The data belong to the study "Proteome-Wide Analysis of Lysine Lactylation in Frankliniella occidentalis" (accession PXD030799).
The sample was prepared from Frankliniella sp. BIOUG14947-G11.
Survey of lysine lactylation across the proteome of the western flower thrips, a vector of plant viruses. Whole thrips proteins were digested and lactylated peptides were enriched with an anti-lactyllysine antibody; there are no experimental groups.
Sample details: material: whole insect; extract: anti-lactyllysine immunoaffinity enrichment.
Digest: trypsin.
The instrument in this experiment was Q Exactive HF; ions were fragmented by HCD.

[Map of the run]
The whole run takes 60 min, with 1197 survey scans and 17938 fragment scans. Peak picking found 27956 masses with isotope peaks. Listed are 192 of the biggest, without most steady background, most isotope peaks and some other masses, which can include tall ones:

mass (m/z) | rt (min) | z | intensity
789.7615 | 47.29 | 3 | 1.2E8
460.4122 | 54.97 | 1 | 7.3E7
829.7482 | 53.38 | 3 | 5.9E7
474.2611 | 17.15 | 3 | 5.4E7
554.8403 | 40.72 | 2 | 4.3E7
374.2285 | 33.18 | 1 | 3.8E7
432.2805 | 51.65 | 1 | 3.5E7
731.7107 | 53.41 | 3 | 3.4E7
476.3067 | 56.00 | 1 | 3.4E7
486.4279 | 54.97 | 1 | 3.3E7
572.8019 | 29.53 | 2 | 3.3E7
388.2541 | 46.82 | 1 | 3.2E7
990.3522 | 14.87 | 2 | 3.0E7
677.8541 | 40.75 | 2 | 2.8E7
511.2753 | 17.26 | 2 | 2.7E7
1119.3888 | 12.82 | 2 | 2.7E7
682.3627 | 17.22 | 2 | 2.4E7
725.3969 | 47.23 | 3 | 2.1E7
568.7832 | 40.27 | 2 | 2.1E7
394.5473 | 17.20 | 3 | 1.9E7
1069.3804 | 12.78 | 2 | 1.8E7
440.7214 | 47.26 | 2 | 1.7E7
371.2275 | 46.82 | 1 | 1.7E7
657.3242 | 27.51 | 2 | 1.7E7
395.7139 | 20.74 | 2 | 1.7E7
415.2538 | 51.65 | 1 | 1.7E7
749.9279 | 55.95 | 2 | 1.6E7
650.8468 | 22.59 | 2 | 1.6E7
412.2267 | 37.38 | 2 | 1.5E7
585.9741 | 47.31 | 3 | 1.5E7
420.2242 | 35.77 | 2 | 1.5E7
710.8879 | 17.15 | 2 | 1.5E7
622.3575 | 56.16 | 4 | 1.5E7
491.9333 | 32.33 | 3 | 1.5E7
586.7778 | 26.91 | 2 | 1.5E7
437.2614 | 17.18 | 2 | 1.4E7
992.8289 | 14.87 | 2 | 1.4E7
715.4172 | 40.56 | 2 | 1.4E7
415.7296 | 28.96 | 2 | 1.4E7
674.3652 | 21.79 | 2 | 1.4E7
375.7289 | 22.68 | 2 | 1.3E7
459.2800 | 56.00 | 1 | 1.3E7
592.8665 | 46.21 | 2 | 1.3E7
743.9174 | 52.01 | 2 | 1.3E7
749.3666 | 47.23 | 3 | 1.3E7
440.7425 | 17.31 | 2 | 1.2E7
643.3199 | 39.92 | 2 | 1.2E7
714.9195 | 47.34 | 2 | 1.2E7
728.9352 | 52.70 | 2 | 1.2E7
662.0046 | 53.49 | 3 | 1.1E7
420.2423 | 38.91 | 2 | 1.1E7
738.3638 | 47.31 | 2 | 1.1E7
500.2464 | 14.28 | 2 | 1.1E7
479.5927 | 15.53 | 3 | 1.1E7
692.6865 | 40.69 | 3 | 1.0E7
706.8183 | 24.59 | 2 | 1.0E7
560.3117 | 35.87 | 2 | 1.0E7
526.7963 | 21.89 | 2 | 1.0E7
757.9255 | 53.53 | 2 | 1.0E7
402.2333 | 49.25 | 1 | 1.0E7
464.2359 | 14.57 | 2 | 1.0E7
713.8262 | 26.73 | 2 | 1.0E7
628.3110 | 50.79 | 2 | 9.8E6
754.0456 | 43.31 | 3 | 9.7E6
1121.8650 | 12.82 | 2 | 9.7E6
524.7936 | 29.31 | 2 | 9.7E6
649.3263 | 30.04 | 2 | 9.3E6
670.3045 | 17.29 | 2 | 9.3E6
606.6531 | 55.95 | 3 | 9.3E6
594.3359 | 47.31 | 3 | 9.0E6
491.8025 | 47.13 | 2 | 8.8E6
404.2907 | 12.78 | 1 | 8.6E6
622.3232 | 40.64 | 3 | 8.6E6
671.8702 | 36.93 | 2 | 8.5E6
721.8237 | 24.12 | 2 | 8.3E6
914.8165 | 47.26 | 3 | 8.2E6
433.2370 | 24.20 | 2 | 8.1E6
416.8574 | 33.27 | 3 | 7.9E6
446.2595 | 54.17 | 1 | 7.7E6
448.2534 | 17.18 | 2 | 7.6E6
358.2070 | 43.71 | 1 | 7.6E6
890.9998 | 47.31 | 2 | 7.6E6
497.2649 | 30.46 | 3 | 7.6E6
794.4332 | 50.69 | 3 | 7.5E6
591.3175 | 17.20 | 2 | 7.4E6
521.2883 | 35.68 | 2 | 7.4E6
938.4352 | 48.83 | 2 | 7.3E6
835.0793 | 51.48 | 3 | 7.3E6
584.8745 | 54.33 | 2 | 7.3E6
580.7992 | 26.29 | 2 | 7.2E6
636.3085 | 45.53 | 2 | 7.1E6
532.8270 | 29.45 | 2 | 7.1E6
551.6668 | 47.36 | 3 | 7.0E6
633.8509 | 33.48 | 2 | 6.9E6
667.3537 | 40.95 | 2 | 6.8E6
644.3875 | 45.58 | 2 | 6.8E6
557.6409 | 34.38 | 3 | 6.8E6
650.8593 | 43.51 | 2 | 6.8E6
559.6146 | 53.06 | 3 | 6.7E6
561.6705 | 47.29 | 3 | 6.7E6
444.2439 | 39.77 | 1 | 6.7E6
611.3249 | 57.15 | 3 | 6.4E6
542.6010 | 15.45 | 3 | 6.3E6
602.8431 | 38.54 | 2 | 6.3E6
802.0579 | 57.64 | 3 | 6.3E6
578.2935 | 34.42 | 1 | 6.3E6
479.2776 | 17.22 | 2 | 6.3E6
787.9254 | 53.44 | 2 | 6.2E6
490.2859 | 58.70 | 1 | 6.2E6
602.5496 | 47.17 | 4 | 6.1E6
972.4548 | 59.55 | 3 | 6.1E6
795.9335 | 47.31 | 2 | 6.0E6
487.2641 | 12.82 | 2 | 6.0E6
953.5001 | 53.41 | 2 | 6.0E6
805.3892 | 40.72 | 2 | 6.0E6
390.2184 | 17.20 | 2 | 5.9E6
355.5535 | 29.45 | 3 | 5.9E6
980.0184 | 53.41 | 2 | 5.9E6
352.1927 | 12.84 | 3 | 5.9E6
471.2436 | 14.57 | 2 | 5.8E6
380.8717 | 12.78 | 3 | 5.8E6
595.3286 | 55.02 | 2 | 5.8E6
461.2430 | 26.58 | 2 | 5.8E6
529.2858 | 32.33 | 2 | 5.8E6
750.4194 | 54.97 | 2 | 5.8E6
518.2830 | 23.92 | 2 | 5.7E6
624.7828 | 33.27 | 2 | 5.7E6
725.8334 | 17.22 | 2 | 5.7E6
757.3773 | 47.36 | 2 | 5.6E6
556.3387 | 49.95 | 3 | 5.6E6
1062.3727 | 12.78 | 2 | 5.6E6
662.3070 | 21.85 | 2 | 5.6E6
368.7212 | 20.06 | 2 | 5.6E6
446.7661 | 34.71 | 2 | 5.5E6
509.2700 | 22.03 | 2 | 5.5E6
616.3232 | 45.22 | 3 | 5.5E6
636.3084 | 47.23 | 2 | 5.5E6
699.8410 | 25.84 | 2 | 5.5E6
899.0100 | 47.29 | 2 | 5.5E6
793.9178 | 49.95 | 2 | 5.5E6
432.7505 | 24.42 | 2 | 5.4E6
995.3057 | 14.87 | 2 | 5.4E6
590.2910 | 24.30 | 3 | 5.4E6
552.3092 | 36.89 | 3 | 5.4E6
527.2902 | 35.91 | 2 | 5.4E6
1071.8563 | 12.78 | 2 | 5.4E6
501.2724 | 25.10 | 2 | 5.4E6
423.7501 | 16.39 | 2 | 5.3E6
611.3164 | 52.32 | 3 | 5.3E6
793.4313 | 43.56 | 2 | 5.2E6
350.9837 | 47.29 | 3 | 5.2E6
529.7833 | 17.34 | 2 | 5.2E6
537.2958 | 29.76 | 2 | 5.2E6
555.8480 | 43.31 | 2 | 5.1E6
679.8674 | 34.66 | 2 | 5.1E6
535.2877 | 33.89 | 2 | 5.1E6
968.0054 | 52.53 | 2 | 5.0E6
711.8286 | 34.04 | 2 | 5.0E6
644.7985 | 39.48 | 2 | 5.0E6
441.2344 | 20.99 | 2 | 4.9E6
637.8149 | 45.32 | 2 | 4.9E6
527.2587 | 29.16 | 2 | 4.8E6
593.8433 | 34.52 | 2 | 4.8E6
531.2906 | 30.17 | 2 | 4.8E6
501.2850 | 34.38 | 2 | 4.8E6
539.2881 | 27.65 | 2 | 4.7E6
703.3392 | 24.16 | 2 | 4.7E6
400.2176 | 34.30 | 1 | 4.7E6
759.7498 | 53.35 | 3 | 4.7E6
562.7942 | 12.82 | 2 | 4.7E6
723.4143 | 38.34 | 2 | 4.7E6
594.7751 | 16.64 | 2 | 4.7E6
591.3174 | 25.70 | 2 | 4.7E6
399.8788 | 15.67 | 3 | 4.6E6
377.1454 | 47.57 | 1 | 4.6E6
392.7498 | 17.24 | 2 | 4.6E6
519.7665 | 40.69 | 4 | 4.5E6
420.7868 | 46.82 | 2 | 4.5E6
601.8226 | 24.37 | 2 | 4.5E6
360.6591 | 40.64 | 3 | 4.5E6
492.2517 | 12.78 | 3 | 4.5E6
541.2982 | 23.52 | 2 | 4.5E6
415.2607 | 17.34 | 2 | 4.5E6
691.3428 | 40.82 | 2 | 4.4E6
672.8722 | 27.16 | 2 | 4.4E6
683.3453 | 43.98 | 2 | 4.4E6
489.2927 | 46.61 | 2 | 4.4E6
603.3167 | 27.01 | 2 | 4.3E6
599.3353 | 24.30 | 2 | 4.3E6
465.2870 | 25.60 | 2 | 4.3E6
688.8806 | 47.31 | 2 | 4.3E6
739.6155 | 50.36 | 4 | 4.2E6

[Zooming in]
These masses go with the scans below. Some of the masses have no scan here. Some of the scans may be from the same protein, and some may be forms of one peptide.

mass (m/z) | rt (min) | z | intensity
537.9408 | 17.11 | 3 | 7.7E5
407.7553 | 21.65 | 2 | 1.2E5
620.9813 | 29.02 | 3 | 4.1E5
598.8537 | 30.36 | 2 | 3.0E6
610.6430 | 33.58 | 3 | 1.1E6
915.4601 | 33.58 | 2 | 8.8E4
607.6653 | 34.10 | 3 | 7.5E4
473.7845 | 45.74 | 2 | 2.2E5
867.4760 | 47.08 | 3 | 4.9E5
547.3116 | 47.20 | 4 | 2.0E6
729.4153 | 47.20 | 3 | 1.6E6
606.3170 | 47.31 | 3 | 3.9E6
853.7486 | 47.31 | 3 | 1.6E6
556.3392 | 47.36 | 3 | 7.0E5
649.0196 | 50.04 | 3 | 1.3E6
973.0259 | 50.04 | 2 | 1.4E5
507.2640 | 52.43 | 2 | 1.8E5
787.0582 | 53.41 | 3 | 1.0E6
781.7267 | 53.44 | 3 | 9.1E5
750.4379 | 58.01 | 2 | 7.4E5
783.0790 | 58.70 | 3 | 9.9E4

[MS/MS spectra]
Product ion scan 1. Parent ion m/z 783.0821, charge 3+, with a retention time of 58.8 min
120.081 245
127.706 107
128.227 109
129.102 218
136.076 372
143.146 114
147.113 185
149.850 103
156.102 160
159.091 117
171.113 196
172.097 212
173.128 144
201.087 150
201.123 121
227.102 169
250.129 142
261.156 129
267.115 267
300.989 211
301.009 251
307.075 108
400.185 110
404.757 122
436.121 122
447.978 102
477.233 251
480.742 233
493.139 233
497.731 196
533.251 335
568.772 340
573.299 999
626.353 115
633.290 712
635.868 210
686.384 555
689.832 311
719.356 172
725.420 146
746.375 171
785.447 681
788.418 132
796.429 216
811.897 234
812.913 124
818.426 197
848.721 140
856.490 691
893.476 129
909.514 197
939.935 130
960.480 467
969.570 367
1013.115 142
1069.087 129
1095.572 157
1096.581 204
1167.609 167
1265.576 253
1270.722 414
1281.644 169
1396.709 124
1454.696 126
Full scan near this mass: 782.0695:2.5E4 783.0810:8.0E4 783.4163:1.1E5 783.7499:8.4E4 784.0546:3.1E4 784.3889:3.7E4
Match: NHK(+72.02)VQGEEAAELLAVLPETAR
Confidence: weak
Protein: Vitellogenin-1 (LOC113202497, A0A6J1RUH2, Frankliniella occidentalis), if the peptide is right
Peaks accounted for:
573.299,y5
633.290,b11++
856.490,y8
785.447,y7
686.384,y6
969.570,y9
568.772,b10++
533.251,b9++
689.832,b12++
1265.576,b11
497.731,b8++
746.375,b13++

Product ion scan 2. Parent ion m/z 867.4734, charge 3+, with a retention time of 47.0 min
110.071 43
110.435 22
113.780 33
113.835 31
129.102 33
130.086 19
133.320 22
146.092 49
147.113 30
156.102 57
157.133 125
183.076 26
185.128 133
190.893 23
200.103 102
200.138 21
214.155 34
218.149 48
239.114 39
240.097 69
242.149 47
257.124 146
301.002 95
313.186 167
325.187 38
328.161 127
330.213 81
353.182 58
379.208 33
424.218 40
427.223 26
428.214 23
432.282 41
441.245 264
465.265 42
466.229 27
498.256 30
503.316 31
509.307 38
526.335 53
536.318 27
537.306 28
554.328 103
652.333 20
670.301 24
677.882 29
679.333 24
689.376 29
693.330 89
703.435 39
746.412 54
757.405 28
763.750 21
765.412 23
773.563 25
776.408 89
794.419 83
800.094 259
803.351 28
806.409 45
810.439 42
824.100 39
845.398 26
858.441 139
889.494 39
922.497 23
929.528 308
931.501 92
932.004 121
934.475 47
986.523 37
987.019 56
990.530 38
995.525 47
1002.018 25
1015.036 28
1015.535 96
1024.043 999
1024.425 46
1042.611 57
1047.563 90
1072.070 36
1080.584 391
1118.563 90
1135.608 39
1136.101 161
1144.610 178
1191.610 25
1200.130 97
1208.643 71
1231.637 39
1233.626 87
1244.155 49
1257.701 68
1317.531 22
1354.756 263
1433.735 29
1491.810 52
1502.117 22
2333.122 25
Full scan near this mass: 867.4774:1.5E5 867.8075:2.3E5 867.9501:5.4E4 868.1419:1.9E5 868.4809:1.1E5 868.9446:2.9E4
Match: IAQQIGQELQHPSQIPEK(+72.02)ATLAK
Confidence: strong
Protein: Vitellogenin-1 (LOC113202497, A0A6J1RUH2, Frankliniella occidentalis)
Peaks accounted for:
1024.043,y18++
1080.584,y19++
929.528,y8
441.245,b4
1354.756,y12
1144.610,y20++
313.186,b3
1136.101,y20-NH3++
257.124,internal-QQ
185.128,b2
328.161,internal-AQQ
157.133,a2
932.004,y16++ 13C
554.328,b5
200.103,internal-AQ
1200.130,y21-NH3++
1015.535,y18-NH3++
931.501,y16++
1208.643,y21++
1257.701,y11
1042.611,y9
987.019,y17-NH3++
746.412,y13++
526.335,a5
1491.810,y13
1244.155,y22++
218.149,y2
242.149,internal-QI
995.525,y17++
110.071,immonium H
465.265,y8++
810.439,y14++
432.282,y4
424.218,b4-NH3
703.435,y6
986.523,y17-H2O++
1072.070,y19-NH3++
214.155,internal-QI-CO
129.102,y1-H2O
379.208,internal-LQH
503.316,y5
498.256,internal-PEK(+72.02)A
147.113,y1
677.882,y12++
537.306,b5-NH3
1015.036,y18-H2O++
536.318,b5-H2O
922.497,y16-H2O++
428.214,internal-IGQE
200.138,y2-H2O
652.333,internal-PSQIPE
130.086,y1-NH3

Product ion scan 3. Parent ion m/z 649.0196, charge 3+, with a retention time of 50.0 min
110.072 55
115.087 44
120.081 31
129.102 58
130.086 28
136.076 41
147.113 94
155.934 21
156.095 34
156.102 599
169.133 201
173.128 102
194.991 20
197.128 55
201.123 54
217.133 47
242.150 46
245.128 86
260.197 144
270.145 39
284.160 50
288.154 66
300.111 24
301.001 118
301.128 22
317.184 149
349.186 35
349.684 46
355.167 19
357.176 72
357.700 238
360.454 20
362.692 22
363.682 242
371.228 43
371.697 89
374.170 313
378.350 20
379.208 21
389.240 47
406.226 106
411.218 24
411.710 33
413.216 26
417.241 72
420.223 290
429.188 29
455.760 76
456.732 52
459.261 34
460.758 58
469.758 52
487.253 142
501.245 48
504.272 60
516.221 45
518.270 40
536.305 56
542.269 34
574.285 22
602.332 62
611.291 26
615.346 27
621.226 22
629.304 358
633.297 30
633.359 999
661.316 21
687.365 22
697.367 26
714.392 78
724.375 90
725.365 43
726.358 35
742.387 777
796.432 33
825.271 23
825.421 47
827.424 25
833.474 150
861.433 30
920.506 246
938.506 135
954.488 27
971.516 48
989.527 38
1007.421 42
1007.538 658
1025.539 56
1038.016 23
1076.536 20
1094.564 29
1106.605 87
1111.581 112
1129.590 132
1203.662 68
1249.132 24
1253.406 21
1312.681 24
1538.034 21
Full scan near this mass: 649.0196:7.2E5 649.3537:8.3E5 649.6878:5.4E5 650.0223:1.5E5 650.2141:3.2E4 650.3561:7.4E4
Match: LSYHQLPVSSK(+72.02)PFEIK
Confidence: strong
Protein: Vitellogenin-1 (LOC113202497, A0A6J1RUH2, Frankliniella occidentalis)
Peaks accounted for:
633.359,y5
742.387,b6
1007.538,y8
629.304,b5
374.170,internal-PFE
420.223,b7++
920.506,y7
169.133,internal-PV-CO
833.474,y6
317.184,y5++
260.197,y2
487.253,internal-PFEI
938.506,b8
173.128,a2
147.113,y1
724.375,b6-H2O
371.697,b6++
1106.605,y9
245.128,internal-PF
714.392,y12-NH3++
417.241,y6++
1203.662,y10
288.154,internal-SK(+72.02)
602.332,y10++
504.272,y8++
129.102,y1-H2O
460.758,y7++
1025.539,b9
536.305,y4
110.072,immonium H
197.128,internal-PV
201.123,b2
469.758,b8++
284.160,internal-PVS
501.245,b4
389.240,y3
217.133,internal-PF-CO
242.150,internal-QL
516.221,internal-SYHQ
725.365,b6-NH3
371.228,y3-H2O
136.076,immonium Y
270.145,internal-SK(+72.02)-H2O
989.527,y8-H2O
542.269,internal-YHQL
411.710,b7-NH3++
120.081,immonium F
1094.564,b10-H2O
429.188,internal-YHQ
130.086,y1-NH3
615.346,y5-H2O
611.291,b5-H2O
411.218,b7-H2O++
1312.681,b11
574.285,internal-K(+72.02)PFE
301.128,internal-YH
362.692,b6-H2O++
379.208,internal-HQL

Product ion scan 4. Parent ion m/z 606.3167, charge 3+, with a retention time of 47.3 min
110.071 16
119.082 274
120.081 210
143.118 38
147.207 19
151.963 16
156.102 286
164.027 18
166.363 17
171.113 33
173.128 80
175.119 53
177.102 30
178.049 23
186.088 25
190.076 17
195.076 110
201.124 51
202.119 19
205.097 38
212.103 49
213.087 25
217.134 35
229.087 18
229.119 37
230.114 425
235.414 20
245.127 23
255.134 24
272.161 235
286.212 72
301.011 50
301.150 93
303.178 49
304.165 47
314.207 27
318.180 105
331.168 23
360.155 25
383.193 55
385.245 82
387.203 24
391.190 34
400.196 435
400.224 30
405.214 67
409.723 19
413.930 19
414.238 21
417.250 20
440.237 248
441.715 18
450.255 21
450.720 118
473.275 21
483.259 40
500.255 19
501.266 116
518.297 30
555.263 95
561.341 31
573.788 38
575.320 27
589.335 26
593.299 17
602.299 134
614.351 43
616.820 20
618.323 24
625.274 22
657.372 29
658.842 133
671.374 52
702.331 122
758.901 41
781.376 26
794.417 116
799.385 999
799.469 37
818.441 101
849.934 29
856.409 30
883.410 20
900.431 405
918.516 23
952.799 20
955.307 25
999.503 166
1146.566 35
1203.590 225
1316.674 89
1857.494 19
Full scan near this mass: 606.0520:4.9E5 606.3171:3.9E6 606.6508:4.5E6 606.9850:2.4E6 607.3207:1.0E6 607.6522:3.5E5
Match: TQAK(+72.02)IGFVTPFDHQR
Confidence: weak
Next best: TQAK(+72.02)LGFVTPFDHQR [weak]
Mass alone cannot separate the I and L versions.
Protein: Vitellogenin-1 (LOC113202497, A0A6J1RUH2, Frankliniella occidentalis)
Peaks accounted for under the best match:
799.385,y6
400.196,y6++
230.114,b2
900.431,y7
440.237,y3
272.161,internal-AK(+72.02)
1203.590,y10
120.081,immonium F
999.503,y8
602.299,y10++
658.842,y11++
702.331,y5
450.720,y7++
501.266,b4
794.417,y13++
318.180,internal-IGF
818.441,b7
555.263,y4
301.150,b3
1316.674,y11
385.245,internal-AK(+72.02)I
173.128,internal-VT-CO
286.212,internal-K(+72.02)I-CO
405.214,internal-GFVT
175.119,y1
671.374,b6
201.124,internal-VT
212.103,b2-H2O
303.178,y2
304.165,internal-GFV
614.351,b5
758.901,y12++
483.259,b4-H2O
205.097,internal-GF
143.118,internal-IG-CO
573.788,y9++
1146.566,y9
217.134,internal-PF-CO
391.190,y6-H2O++
171.113,internal-IG
177.102,internal-GF-CO
518.297,internal-K(+72.02)IGF
849.934,y14-NH3++
314.207,internal-K(+72.02)I
781.376,y6-H2O
213.087,b2-NH3
360.155,internal-PFD
245.127,internal-PF
625.274,internal-PFDHQ
473.275,a4
450.255,b8-H2O++
417.250,internal-IGFV
883.410,y7-NH3
409.723,b7++
202.119,a2
500.255,y8++
441.715,y7-H2O++
593.299,y10-H2O++
110.071,immonium H

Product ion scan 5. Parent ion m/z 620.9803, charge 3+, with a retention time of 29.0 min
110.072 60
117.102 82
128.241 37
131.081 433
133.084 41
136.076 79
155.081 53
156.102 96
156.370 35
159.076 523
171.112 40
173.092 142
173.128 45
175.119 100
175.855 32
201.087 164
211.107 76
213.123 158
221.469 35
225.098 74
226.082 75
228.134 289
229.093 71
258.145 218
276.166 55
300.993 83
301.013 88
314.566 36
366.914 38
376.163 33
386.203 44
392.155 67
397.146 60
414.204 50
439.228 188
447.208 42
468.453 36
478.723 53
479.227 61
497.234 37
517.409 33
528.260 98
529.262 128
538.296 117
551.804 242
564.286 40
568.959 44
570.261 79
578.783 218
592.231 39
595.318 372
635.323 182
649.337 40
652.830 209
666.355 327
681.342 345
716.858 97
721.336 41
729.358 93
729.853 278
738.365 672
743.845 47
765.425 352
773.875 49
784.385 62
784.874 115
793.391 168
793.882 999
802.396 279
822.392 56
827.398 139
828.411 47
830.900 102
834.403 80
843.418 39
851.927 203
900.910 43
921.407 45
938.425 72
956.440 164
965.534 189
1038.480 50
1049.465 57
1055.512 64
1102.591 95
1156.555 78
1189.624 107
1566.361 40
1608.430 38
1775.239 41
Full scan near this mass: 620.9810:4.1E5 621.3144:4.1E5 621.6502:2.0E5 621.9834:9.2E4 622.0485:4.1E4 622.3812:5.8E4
Match: SAVQNGDSHK(+72.02)VQVYTR
Confidence: strong
Protein: Vitellogenin-1 (LOC113202497, A0A6J1RUH2, Frankliniella occidentalis)
Peaks accounted for:
793.882,y13-NH3++
738.365,y12++
159.076,b2
131.081,a2
595.318,y9++
765.425,y6
681.342,y11++
666.355,y5
228.134,internal-VQ
802.396,y13++
729.853,y12-NH3++
551.804,y8++
258.145,b3
652.830,y10++
851.927,y14++
965.534,y7
439.228,y3
538.296,y4
784.874,b14-NH3++
1189.624,y9
175.119,y1
1102.591,y8
729.358,y12-H2O++
136.076,immonium Y
225.098,internal-SH
397.146,internal-GDSH
110.072,immonium H
276.166,y2
386.203,b4
171.112,internal-AV
843.418,y14-NH3++

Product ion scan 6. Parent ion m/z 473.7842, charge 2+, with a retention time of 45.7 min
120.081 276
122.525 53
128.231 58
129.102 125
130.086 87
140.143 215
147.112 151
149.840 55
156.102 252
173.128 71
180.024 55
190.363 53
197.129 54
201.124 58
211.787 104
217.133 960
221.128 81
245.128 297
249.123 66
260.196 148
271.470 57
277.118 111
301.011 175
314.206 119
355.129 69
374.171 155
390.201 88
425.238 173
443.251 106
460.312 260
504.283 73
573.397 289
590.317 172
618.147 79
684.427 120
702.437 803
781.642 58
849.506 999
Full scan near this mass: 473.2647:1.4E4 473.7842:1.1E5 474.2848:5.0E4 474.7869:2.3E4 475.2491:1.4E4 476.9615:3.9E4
Match: PFEIK(+72.02)LK
Confidence: strong
Protein: Vitellogenin-1 (LOC113202497, A0A6J1RUH2, Frankliniella occidentalis)
Peaks accounted for:
849.506,y6
217.133,a2
702.437,y5
245.128,b2
573.397,y4
120.081,immonium F
460.312,y3
425.238,internal-EIK(+72.02)-H2O
590.317,internal-FEIK(+72.02)
374.171,b3
147.112,y1
260.196,y2
129.102,y1-H2O
684.427,y5-H2O
314.206,internal-IK(+72.02)
277.118,internal-FE
443.251,internal-EIK(+72.02)
390.201,internal-FEI
130.086,y1-NH3
249.123,internal-FE-CO

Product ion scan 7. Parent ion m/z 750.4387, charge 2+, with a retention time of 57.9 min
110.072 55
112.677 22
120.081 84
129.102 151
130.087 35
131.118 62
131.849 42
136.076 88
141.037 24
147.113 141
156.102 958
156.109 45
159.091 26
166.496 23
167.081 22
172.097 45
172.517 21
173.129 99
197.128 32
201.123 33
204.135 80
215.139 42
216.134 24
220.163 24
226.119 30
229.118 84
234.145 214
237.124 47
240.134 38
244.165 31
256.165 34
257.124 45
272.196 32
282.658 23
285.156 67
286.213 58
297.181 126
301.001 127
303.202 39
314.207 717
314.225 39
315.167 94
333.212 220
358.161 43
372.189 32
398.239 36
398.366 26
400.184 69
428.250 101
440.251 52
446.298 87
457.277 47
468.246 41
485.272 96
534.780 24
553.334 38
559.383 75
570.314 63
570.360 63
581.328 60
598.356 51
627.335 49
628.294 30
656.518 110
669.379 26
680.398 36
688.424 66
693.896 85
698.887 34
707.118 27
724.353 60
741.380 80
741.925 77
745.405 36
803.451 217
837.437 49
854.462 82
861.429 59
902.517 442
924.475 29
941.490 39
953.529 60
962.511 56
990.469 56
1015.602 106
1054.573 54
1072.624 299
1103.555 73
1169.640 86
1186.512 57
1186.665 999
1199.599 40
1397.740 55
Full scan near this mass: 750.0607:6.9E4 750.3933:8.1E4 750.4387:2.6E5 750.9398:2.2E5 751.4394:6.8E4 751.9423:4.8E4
Match: LK(+72.02)NGIVDELIVSK
Confidence: strong
Protein: Vitellogenin-1 (LOC113202497, A0A6J1RUH2, Frankliniella occidentalis)
Peaks accounted for:
1186.665,y11
314.207,b2
902.517,y8
1072.624,y10
333.212,y3
803.451,y7
234.145,y2
129.102,y1-H2O
147.113,y1
297.181,b2-NH3
1015.602,y9
428.250,b3
485.272,b4
315.167,internal-K(+72.02)N
446.298,y4
1169.640,y11-NH3
693.896,y12++
741.925,prec-NH3++
559.383,y5
285.156,internal-NGI
688.424,y6
570.360,a5
581.328,b5-NH3
286.213,a2
1054.573,b9
598.356,b5
457.277,a4
358.161,internal-DEL
468.246,b4-NH3
941.490,b8
680.398,b6-NH3
130.087,y1-NH3
372.189,internal-K(+72.02)NG
924.475,b8-NH3
216.134,y2-H2O

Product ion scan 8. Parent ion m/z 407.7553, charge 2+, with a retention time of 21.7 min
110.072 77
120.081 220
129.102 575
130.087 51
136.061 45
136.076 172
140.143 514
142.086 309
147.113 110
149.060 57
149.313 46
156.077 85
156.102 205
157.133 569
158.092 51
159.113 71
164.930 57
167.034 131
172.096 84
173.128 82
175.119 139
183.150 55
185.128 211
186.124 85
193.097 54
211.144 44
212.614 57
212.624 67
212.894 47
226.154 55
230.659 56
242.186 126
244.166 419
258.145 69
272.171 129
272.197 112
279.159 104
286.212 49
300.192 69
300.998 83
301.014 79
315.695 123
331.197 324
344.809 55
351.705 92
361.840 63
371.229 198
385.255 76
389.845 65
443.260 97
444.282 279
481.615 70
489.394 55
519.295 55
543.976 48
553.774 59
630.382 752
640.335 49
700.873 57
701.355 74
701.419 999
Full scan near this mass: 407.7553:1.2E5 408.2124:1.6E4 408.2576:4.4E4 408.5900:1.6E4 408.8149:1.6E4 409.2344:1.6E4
Match: LAK(+58.01)ISPK
Confidence: moderate
Protein: Vitellogenin-1 (LOC113202497, A0A6J1RUH2, Frankliniella occidentalis), if the peptide is right
Peaks accounted for:
701.419,y6
630.382,y5
129.102,y1-H2O
157.133,a2
244.166,y2
331.197,y3
444.282,y4
185.128,b2
371.229,b3
315.695,y5++
272.197,internal-K(+58.01)I-CO
147.113,y1
300.192,internal-K(+58.01)I
258.145,internal-AK(+58.01)
226.154,y2-H2O
130.087,y1-NH3

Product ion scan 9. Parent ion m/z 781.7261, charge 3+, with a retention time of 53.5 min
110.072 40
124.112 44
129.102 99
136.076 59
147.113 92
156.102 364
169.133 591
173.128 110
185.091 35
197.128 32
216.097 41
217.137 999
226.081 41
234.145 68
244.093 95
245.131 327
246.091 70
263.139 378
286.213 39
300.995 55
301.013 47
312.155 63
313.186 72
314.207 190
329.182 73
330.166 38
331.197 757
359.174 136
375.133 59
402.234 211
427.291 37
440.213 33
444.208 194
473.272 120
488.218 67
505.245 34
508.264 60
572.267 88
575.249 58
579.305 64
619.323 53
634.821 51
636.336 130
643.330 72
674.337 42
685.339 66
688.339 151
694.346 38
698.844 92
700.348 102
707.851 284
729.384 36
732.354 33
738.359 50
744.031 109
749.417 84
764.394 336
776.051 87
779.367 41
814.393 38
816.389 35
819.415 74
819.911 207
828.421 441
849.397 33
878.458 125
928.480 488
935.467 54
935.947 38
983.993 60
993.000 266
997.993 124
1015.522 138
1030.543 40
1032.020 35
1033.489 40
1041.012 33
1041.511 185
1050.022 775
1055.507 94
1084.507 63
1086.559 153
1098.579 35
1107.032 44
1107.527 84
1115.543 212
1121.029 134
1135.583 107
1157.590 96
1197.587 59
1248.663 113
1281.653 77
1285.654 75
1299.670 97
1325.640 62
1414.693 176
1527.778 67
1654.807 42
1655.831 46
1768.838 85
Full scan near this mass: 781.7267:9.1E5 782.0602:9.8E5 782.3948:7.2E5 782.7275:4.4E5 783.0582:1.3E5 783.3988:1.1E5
Match: IMNEK(+72.02)QIEQAAHELYAAPSK
Confidence: strong
Protein: Vitellogenin-1 (LOC113202497, A0A6J1RUH2, Frankliniella occidentalis)
Peaks accounted for:
217.137,a2
1050.022,y18++
331.197,y3
928.480,y16++
828.421,y15++
764.394,y14++
245.131,b2
707.851,y13++
993.000,y17++
1115.543,y19++
402.234,y4
819.911,y15-NH3++
444.208,internal-NEK(+72.02)
1414.693,y13
1086.559,y10
688.339,b5
1015.522,y9
359.174,b3
636.336,y6
878.458,y8
997.993,b17-H2O++
473.272,y5
744.031,y19+++
700.348,y18+++
129.102,y1-H2O
1157.590,y11
244.093,internal-NE
1055.507,b18++
698.844,y13-H2O++
147.113,y1
572.267,internal-NEK(+72.02)Q
776.051,prec-NH3+++
749.417,y7
1107.527,y19-NH3++ 13C
1285.654,y12
819.415,y15-H2O++
329.182,internal-K(+72.02)Q
313.186,y3-H2O
643.330,y12++
246.091,internal-MN
234.145,y2
488.218,b4
1527.778,y14
579.305,y11++
312.155,internal-EK(+72.02)-H2O
508.264,y9++
983.993,y17-H2O++
136.076,immonium Y
375.133,internal-MNE
575.249,internal-MNEK(+72.02)
634.821,y12-NH3++
1655.831,y15
1107.032,y19-NH3++
216.097,internal-NE-CO
226.081,internal-NE-H2O
110.072,immonium H
330.166,internal-EK(+72.02)
935.947,b15++
816.389,b6
185.091,internal-PS
1041.012,y18-H2O++

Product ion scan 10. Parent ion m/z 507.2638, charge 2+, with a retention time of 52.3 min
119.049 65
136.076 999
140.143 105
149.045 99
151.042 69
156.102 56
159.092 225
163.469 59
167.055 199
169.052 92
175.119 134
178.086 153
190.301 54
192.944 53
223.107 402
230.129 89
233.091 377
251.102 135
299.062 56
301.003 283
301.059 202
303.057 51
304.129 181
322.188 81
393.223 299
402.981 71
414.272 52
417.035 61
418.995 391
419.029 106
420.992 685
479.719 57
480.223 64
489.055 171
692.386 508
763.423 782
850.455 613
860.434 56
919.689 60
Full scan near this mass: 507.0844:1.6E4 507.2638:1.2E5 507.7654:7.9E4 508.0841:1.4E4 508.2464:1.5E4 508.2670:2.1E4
Match: YSAWIAFR
Confidence: very strong
Protein: Vitellogenin-1 (LOC113202497, A0A6J1RUH2, Frankliniella occidentalis)
Peaks accounted for:
136.076,immonium Y
763.423,y6
850.455,y7
692.386,y5
223.107,a2
233.091,b2-H2O
393.223,y3
159.092,immonium W
304.129,b3-H2O
251.102,b2
175.119,y1
322.188,y2

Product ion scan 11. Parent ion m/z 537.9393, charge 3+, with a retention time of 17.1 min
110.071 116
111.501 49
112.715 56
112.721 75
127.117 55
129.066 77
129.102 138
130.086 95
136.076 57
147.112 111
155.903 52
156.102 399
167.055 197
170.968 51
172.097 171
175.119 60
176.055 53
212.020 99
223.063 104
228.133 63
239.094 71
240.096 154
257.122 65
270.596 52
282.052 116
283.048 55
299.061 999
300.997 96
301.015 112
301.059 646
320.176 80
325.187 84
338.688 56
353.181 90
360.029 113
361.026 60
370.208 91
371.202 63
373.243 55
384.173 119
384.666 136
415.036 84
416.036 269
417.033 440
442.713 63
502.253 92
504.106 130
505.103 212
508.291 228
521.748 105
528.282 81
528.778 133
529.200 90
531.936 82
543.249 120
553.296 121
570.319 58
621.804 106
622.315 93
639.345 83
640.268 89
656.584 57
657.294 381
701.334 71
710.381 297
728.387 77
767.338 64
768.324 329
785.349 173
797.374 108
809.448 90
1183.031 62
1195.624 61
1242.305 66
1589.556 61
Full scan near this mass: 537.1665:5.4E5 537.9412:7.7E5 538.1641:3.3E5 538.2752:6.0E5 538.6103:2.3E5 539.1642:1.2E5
Match: QQLK(+72.02)SAVQNGDSHK
Confidence: strong
Protein: Vitellogenin-1 (LOC113202497, A0A6J1RUH2, Frankliniella occidentalis)
Peaks accounted for:
657.294,y6
768.324,y7-NH3
710.381,b6-H2O
785.349,y7
240.096,b2-NH3
129.102,y1-H2O
384.666,y7-NH3++
553.296,b4-NH3
543.249,y5
384.173,y7-H2O++
110.071,immonium H
147.112,y1
621.804,y11++
521.748,y10++
130.086,y1-NH3
370.208,b3
809.448,b7-H2O
353.181,b3-NH3
640.268,y6-NH3
639.345,b5-H2O
531.936,prec-H2O+++
320.176,b5-H2O++
728.387,b6
257.122,b2
767.338,y7-H2O
442.713,y8++
371.202,y3
570.319,b4

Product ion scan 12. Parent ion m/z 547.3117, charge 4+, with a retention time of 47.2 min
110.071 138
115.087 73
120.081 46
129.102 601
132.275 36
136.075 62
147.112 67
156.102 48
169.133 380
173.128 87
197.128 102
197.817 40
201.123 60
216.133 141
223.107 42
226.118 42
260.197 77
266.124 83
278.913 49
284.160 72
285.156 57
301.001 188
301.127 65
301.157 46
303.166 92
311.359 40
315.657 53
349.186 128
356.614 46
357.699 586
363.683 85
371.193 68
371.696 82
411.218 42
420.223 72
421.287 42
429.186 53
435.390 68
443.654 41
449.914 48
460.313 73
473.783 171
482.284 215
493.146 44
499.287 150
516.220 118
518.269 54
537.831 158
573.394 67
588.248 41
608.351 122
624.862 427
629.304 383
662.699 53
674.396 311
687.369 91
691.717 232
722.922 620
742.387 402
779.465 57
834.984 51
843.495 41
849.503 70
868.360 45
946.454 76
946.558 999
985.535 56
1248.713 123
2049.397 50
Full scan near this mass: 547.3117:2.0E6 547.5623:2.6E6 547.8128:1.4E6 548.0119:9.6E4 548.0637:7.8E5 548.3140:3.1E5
Relative to scan 3, this peptide measures about 241.18 Da heavier. Recurring here: scan 3's b2, b5, b6, b6++, b7++, y1 and y2. Moved by the same mass, divided by the ion's charge: scan 3's y6++ to 537.831 (y8++ here), y8 to 1248.713 (y10 here), y8++ to 624.862 (y10++ here), y10++ to 722.922 (y12++ here).
Match: LSYHQLPVSSKPFEIK(+72.02)LK
Confidence: strong
Protein: Vitellogenin-1 (LOC113202497, A0A6J1RUH2, Frankliniella occidentalis)
Peaks accounted for:
946.558,y7
722.922,y12++
129.102,y1-H2O
624.862,y10++
742.387,b6
629.304,b5
169.133,internal-PV-CO
674.396,y11++
691.717,y17+++
482.284,y12+++
473.783,y7++
537.831,y8++
499.287,internal-PVSSK
216.133,internal-SK
110.071,immonium H
1248.713,y10
608.351,y15+++
516.220,internal-SYHQ
197.128,internal-PV
303.166,internal-SSK
687.369,internal-PFEIK(+72.02)
173.128,a2
266.124,internal-HQ
371.696,b6++
260.197,y2
460.313,y3
284.160,internal-PVS
420.223,b7++
849.503,y6
371.193,internal-PVSS
573.394,y4
147.112,y1
301.127,internal-YH
136.075,immonium Y
201.123,b2
285.156,internal-SSK-H2O
779.465,y13++
662.699,y16+++
429.186,internal-YHQ
834.984,y14-NH3++
120.081,immonium F
411.218,b7-H2O++
843.495,y14++

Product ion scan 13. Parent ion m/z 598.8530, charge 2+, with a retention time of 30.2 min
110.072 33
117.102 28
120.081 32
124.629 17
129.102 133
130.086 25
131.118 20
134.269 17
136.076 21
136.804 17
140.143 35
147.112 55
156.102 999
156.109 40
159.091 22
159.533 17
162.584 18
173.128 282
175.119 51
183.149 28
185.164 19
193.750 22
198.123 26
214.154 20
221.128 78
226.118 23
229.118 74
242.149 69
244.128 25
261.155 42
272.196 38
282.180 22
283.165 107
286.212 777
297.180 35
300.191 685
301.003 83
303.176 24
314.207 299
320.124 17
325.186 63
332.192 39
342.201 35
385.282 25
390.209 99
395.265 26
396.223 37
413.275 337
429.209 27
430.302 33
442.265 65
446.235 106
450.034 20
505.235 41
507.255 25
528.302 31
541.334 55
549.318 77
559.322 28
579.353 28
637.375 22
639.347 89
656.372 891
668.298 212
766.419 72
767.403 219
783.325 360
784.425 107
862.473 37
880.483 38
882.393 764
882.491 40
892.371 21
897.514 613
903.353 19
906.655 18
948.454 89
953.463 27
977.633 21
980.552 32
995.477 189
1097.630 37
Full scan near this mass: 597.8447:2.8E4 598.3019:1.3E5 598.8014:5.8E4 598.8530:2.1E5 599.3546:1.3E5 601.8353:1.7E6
Match: VK(+72.02)LQPINANK
Confidence: strong
Protein: Vitellogenin-1 (LOC113202497, A0A6J1RUH2, Frankliniella occidentalis)
Peaks accounted for:
656.372,y6
300.191,b2
897.514,y8
413.275,b3
767.403,y7-NH3
129.102,y1-H2O
283.165,b2-NH3
784.425,y7
446.235,y4
639.347,y6-NH3
549.318,y9++
442.265,internal-K(+72.02)LQ
325.186,internal-PIN
541.334,b4
147.112,y1
261.155,y2
332.192,y3
272.196,a2
880.483,y8-NH3
396.223,internal-PINA
1097.630,y9
559.322,y5
429.209,y4-NH3
395.265,b3-H2O
130.086,y1-NH3
244.128,y2-NH3
385.282,a3
282.180,b2-H2O

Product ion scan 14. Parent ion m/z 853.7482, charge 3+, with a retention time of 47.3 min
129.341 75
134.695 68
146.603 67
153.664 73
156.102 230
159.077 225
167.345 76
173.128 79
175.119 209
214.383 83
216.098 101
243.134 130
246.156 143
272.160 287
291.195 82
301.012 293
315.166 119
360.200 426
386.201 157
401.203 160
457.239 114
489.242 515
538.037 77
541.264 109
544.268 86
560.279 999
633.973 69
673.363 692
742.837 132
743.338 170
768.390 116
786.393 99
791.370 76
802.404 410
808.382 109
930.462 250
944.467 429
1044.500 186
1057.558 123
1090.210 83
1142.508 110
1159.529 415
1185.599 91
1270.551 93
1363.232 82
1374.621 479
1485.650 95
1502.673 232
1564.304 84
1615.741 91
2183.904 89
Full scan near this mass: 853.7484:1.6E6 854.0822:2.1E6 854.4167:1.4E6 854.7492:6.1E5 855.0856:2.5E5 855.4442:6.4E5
Match: SAIESAANK(+72.02)LQSQDNQELAENAR
Confidence: strong
Protein: Vitellogenin-1 (LOC113202497, A0A6J1RUH2, Frankliniella occidentalis)
Peaks accounted for:
560.279,y5
673.363,y6
489.242,y4
1374.621,y12
944.467,b9
360.200,y3
1159.529,y10
802.404,y7
272.160,b3
930.462,y8
1502.673,y13
159.077,b2
175.119,y1
1044.500,y9
743.338,y13-NH3++
401.203,b4
386.201,internal-ANK(+72.02)
246.156,y2
742.837,y13-H2O++
243.134,internal-IE
1057.558,b10
315.166,internal-NK(+72.02)
457.239,internal-AANK(+72.02)
1142.508,y10-NH3
541.264,b6-H2O
808.382,y14++
216.098,internal-QS
1485.650,y13-NH3
1270.551,y11-NH3
1185.599,b11

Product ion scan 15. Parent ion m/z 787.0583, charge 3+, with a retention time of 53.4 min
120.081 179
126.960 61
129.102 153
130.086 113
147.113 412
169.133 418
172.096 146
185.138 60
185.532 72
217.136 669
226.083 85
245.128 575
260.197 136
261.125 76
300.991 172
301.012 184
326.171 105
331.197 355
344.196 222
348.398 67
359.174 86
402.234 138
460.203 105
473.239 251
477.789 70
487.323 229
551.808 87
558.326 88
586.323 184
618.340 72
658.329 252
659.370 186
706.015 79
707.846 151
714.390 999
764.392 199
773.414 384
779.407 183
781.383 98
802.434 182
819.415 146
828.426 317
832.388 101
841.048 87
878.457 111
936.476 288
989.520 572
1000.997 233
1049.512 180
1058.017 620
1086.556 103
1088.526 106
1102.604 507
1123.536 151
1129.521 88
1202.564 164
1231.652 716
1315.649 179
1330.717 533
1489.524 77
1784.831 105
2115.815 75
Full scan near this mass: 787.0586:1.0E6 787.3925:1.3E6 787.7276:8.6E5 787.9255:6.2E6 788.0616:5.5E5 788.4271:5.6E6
Compared with scan 9, the neutral mass is about 16.00 Da heavier. Recurring here: scan 9's y1, y3, y4, y8, y10, y13++, y14++ and y15++. Moved by the same mass, divided by the ion's charge: that scan's b2 to 261.125, b6 to 832.388, y19++ to 1123.536.
Match: IM(+15.99)NEK(+72.02)QIEQAAHELYAAPSK
Confidence: strong
Protein: Vitellogenin-1 (LOC113202497, A0A6J1RUH2, Frankliniella occidentalis)
Peaks accounted for:
147.113,y1
331.197,y3
828.426,y15++
473.239,b7++
764.392,y14++
1202.564,b9
129.102,y1-H2O
707.846,y13++
1123.536,y19++
819.415,y15-H2O++
402.234,y4
130.086,y1-NH3
878.457,y8
1086.556,y10
832.388,b6
781.383,prec-NH3+++
261.125,b2

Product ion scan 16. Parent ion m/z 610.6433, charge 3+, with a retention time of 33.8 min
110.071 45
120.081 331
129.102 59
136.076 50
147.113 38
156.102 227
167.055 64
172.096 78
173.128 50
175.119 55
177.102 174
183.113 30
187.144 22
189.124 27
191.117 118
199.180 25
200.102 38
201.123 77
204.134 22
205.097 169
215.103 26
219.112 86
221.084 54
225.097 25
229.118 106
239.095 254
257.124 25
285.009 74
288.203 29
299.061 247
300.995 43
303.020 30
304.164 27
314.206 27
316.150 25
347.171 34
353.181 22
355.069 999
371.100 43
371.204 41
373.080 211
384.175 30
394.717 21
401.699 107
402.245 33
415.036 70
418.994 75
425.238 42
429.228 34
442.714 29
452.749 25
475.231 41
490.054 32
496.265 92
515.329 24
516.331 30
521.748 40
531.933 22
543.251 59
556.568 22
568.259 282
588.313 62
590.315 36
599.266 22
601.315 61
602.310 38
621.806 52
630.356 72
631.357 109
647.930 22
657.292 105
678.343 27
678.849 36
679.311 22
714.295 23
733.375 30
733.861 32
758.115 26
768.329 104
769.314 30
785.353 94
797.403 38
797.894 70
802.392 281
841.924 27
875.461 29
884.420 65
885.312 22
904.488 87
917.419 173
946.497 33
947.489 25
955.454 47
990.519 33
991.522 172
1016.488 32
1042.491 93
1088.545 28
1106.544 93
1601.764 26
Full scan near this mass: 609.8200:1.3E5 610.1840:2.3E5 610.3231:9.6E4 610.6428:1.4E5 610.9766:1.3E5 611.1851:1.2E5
Compared with scan 11, the neutral mass is about 218.11 Da heavier. The peaks in common include scan 11's y1, y3, y5, y6, y7, y8++, y10++ and y11++. Moved by the same mass: scan 11's b2 to 475.231 (b4 here), b3 to 588.313 (b5 here), b6 to 946.497 (b8 here).
Match: FAQQLK(+72.02)SAVQNGDSHK
Confidence: strong
Protein: Vitellogenin-1 (LOC113202497, A0A6J1RUH2, Frankliniella occidentalis)
Peaks accounted for:
120.081,immonium F
177.102,y3-H2O++
191.117,a2
657.292,y6
768.329,y7-NH3
785.353,y7
1042.491,y10
219.112,b2
797.894,y14-NH3++
884.420,y8
588.313,b5
129.102,y1-H2O
543.251,y5
621.806,y11++
955.454,y9
110.071,immonium H
371.204,y3
475.231,b4
521.748,y10++
797.403,y14-H2O++
147.113,y1
678.849,y12++ 13C
429.228,b7-H2O++
347.171,b3
946.497,b8
733.861,y13-NH3++
733.375,y13-H2O++
384.175,y7-H2O++
442.714,y8++
875.461,b7
841.924,y15++
678.343,y12++
394.717,b6++

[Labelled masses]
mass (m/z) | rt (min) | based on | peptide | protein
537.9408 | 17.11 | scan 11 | QQLK(+72.02)SAVQNGDSHK | Vitellogenin-1 (A0A6J1RUH2)
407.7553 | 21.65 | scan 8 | LAK(+58.01)ISPK (uncertain) | Vitellogenin-1 (A0A6J1RUH2), if the peptide is right
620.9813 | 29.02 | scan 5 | SAVQNGDSHK(+72.02)VQVYTR | Vitellogenin-1 (A0A6J1RUH2)
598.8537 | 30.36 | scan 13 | VK(+72.02)LQPINANK | Vitellogenin-1 (A0A6J1RUH2)
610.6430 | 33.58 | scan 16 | FAQQLK(+72.02)SAVQNGDSHK | Vitellogenin-1 (A0A6J1RUH2)
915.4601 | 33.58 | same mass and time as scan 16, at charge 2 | FAQQLK(+72.02)SAVQNGDSHK | Vitellogenin-1 (A0A6J1RUH2)
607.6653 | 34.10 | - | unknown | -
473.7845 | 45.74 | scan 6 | PFEIK(+72.02)LK | Vitellogenin-1 (A0A6J1RUH2)
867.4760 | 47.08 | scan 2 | IAQQIGQELQHPSQIPEK(+72.02)ATLAK | Vitellogenin-1 (A0A6J1RUH2)
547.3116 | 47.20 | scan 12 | LSYHQLPVSSKPFEIK(+72.02)LK | Vitellogenin-1 (A0A6J1RUH2)
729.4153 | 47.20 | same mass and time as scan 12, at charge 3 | LSYHQLPVSSKPFEIK(+72.02)LK | Vitellogenin-1 (A0A6J1RUH2)
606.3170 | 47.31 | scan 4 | TQAK(+72.02)IGFVTPFDHQR (I or L uncertain) | Vitellogenin-1 (A0A6J1RUH2)
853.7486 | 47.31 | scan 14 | SAIESAANK(+72.02)LQSQDNQELAENAR | Vitellogenin-1 (A0A6J1RUH2)
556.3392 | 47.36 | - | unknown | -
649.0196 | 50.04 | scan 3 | LSYHQLPVSSK(+72.02)PFEIK | Vitellogenin-1 (A0A6J1RUH2)
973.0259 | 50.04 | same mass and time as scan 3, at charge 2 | LSYHQLPVSSK(+72.02)PFEIK | Vitellogenin-1 (A0A6J1RUH2)
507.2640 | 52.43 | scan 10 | YSAWIAFR | Vitellogenin-1 (A0A6J1RUH2)
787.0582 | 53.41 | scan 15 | IM(+15.99)NEK(+72.02)QIEQAAHELYAAPSK | Vitellogenin-1 (A0A6J1RUH2)
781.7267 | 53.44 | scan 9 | IMNEK(+72.02)QIEQAAHELYAAPSK | Vitellogenin-1 (A0A6J1RUH2)
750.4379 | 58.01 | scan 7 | LK(+72.02)NGIVDELIVSK | Vitellogenin-1 (A0A6J1RUH2)
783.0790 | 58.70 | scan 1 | NHK(+72.02)VQGEEAAELLAVLPETAR (only a guess) | Vitellogenin-1 (A0A6J1RUH2), if the peptide is right

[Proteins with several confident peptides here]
- Scans 2, 3, 4, 5, 6, 7, 9, 10, 11, 12, 13, 14, 15 and 16: 13 peptides of Vitellogenin-1 (LOC113202497, A0A6J1RUH2, Frankliniella occidentalis). These scans cover residues 95-123, 597-619, 629-648, 660-667, 783-804, 907-929, 1176-1190 and 1220-1229 of its 2014 residues. Scans 1 and 8 may belong here too.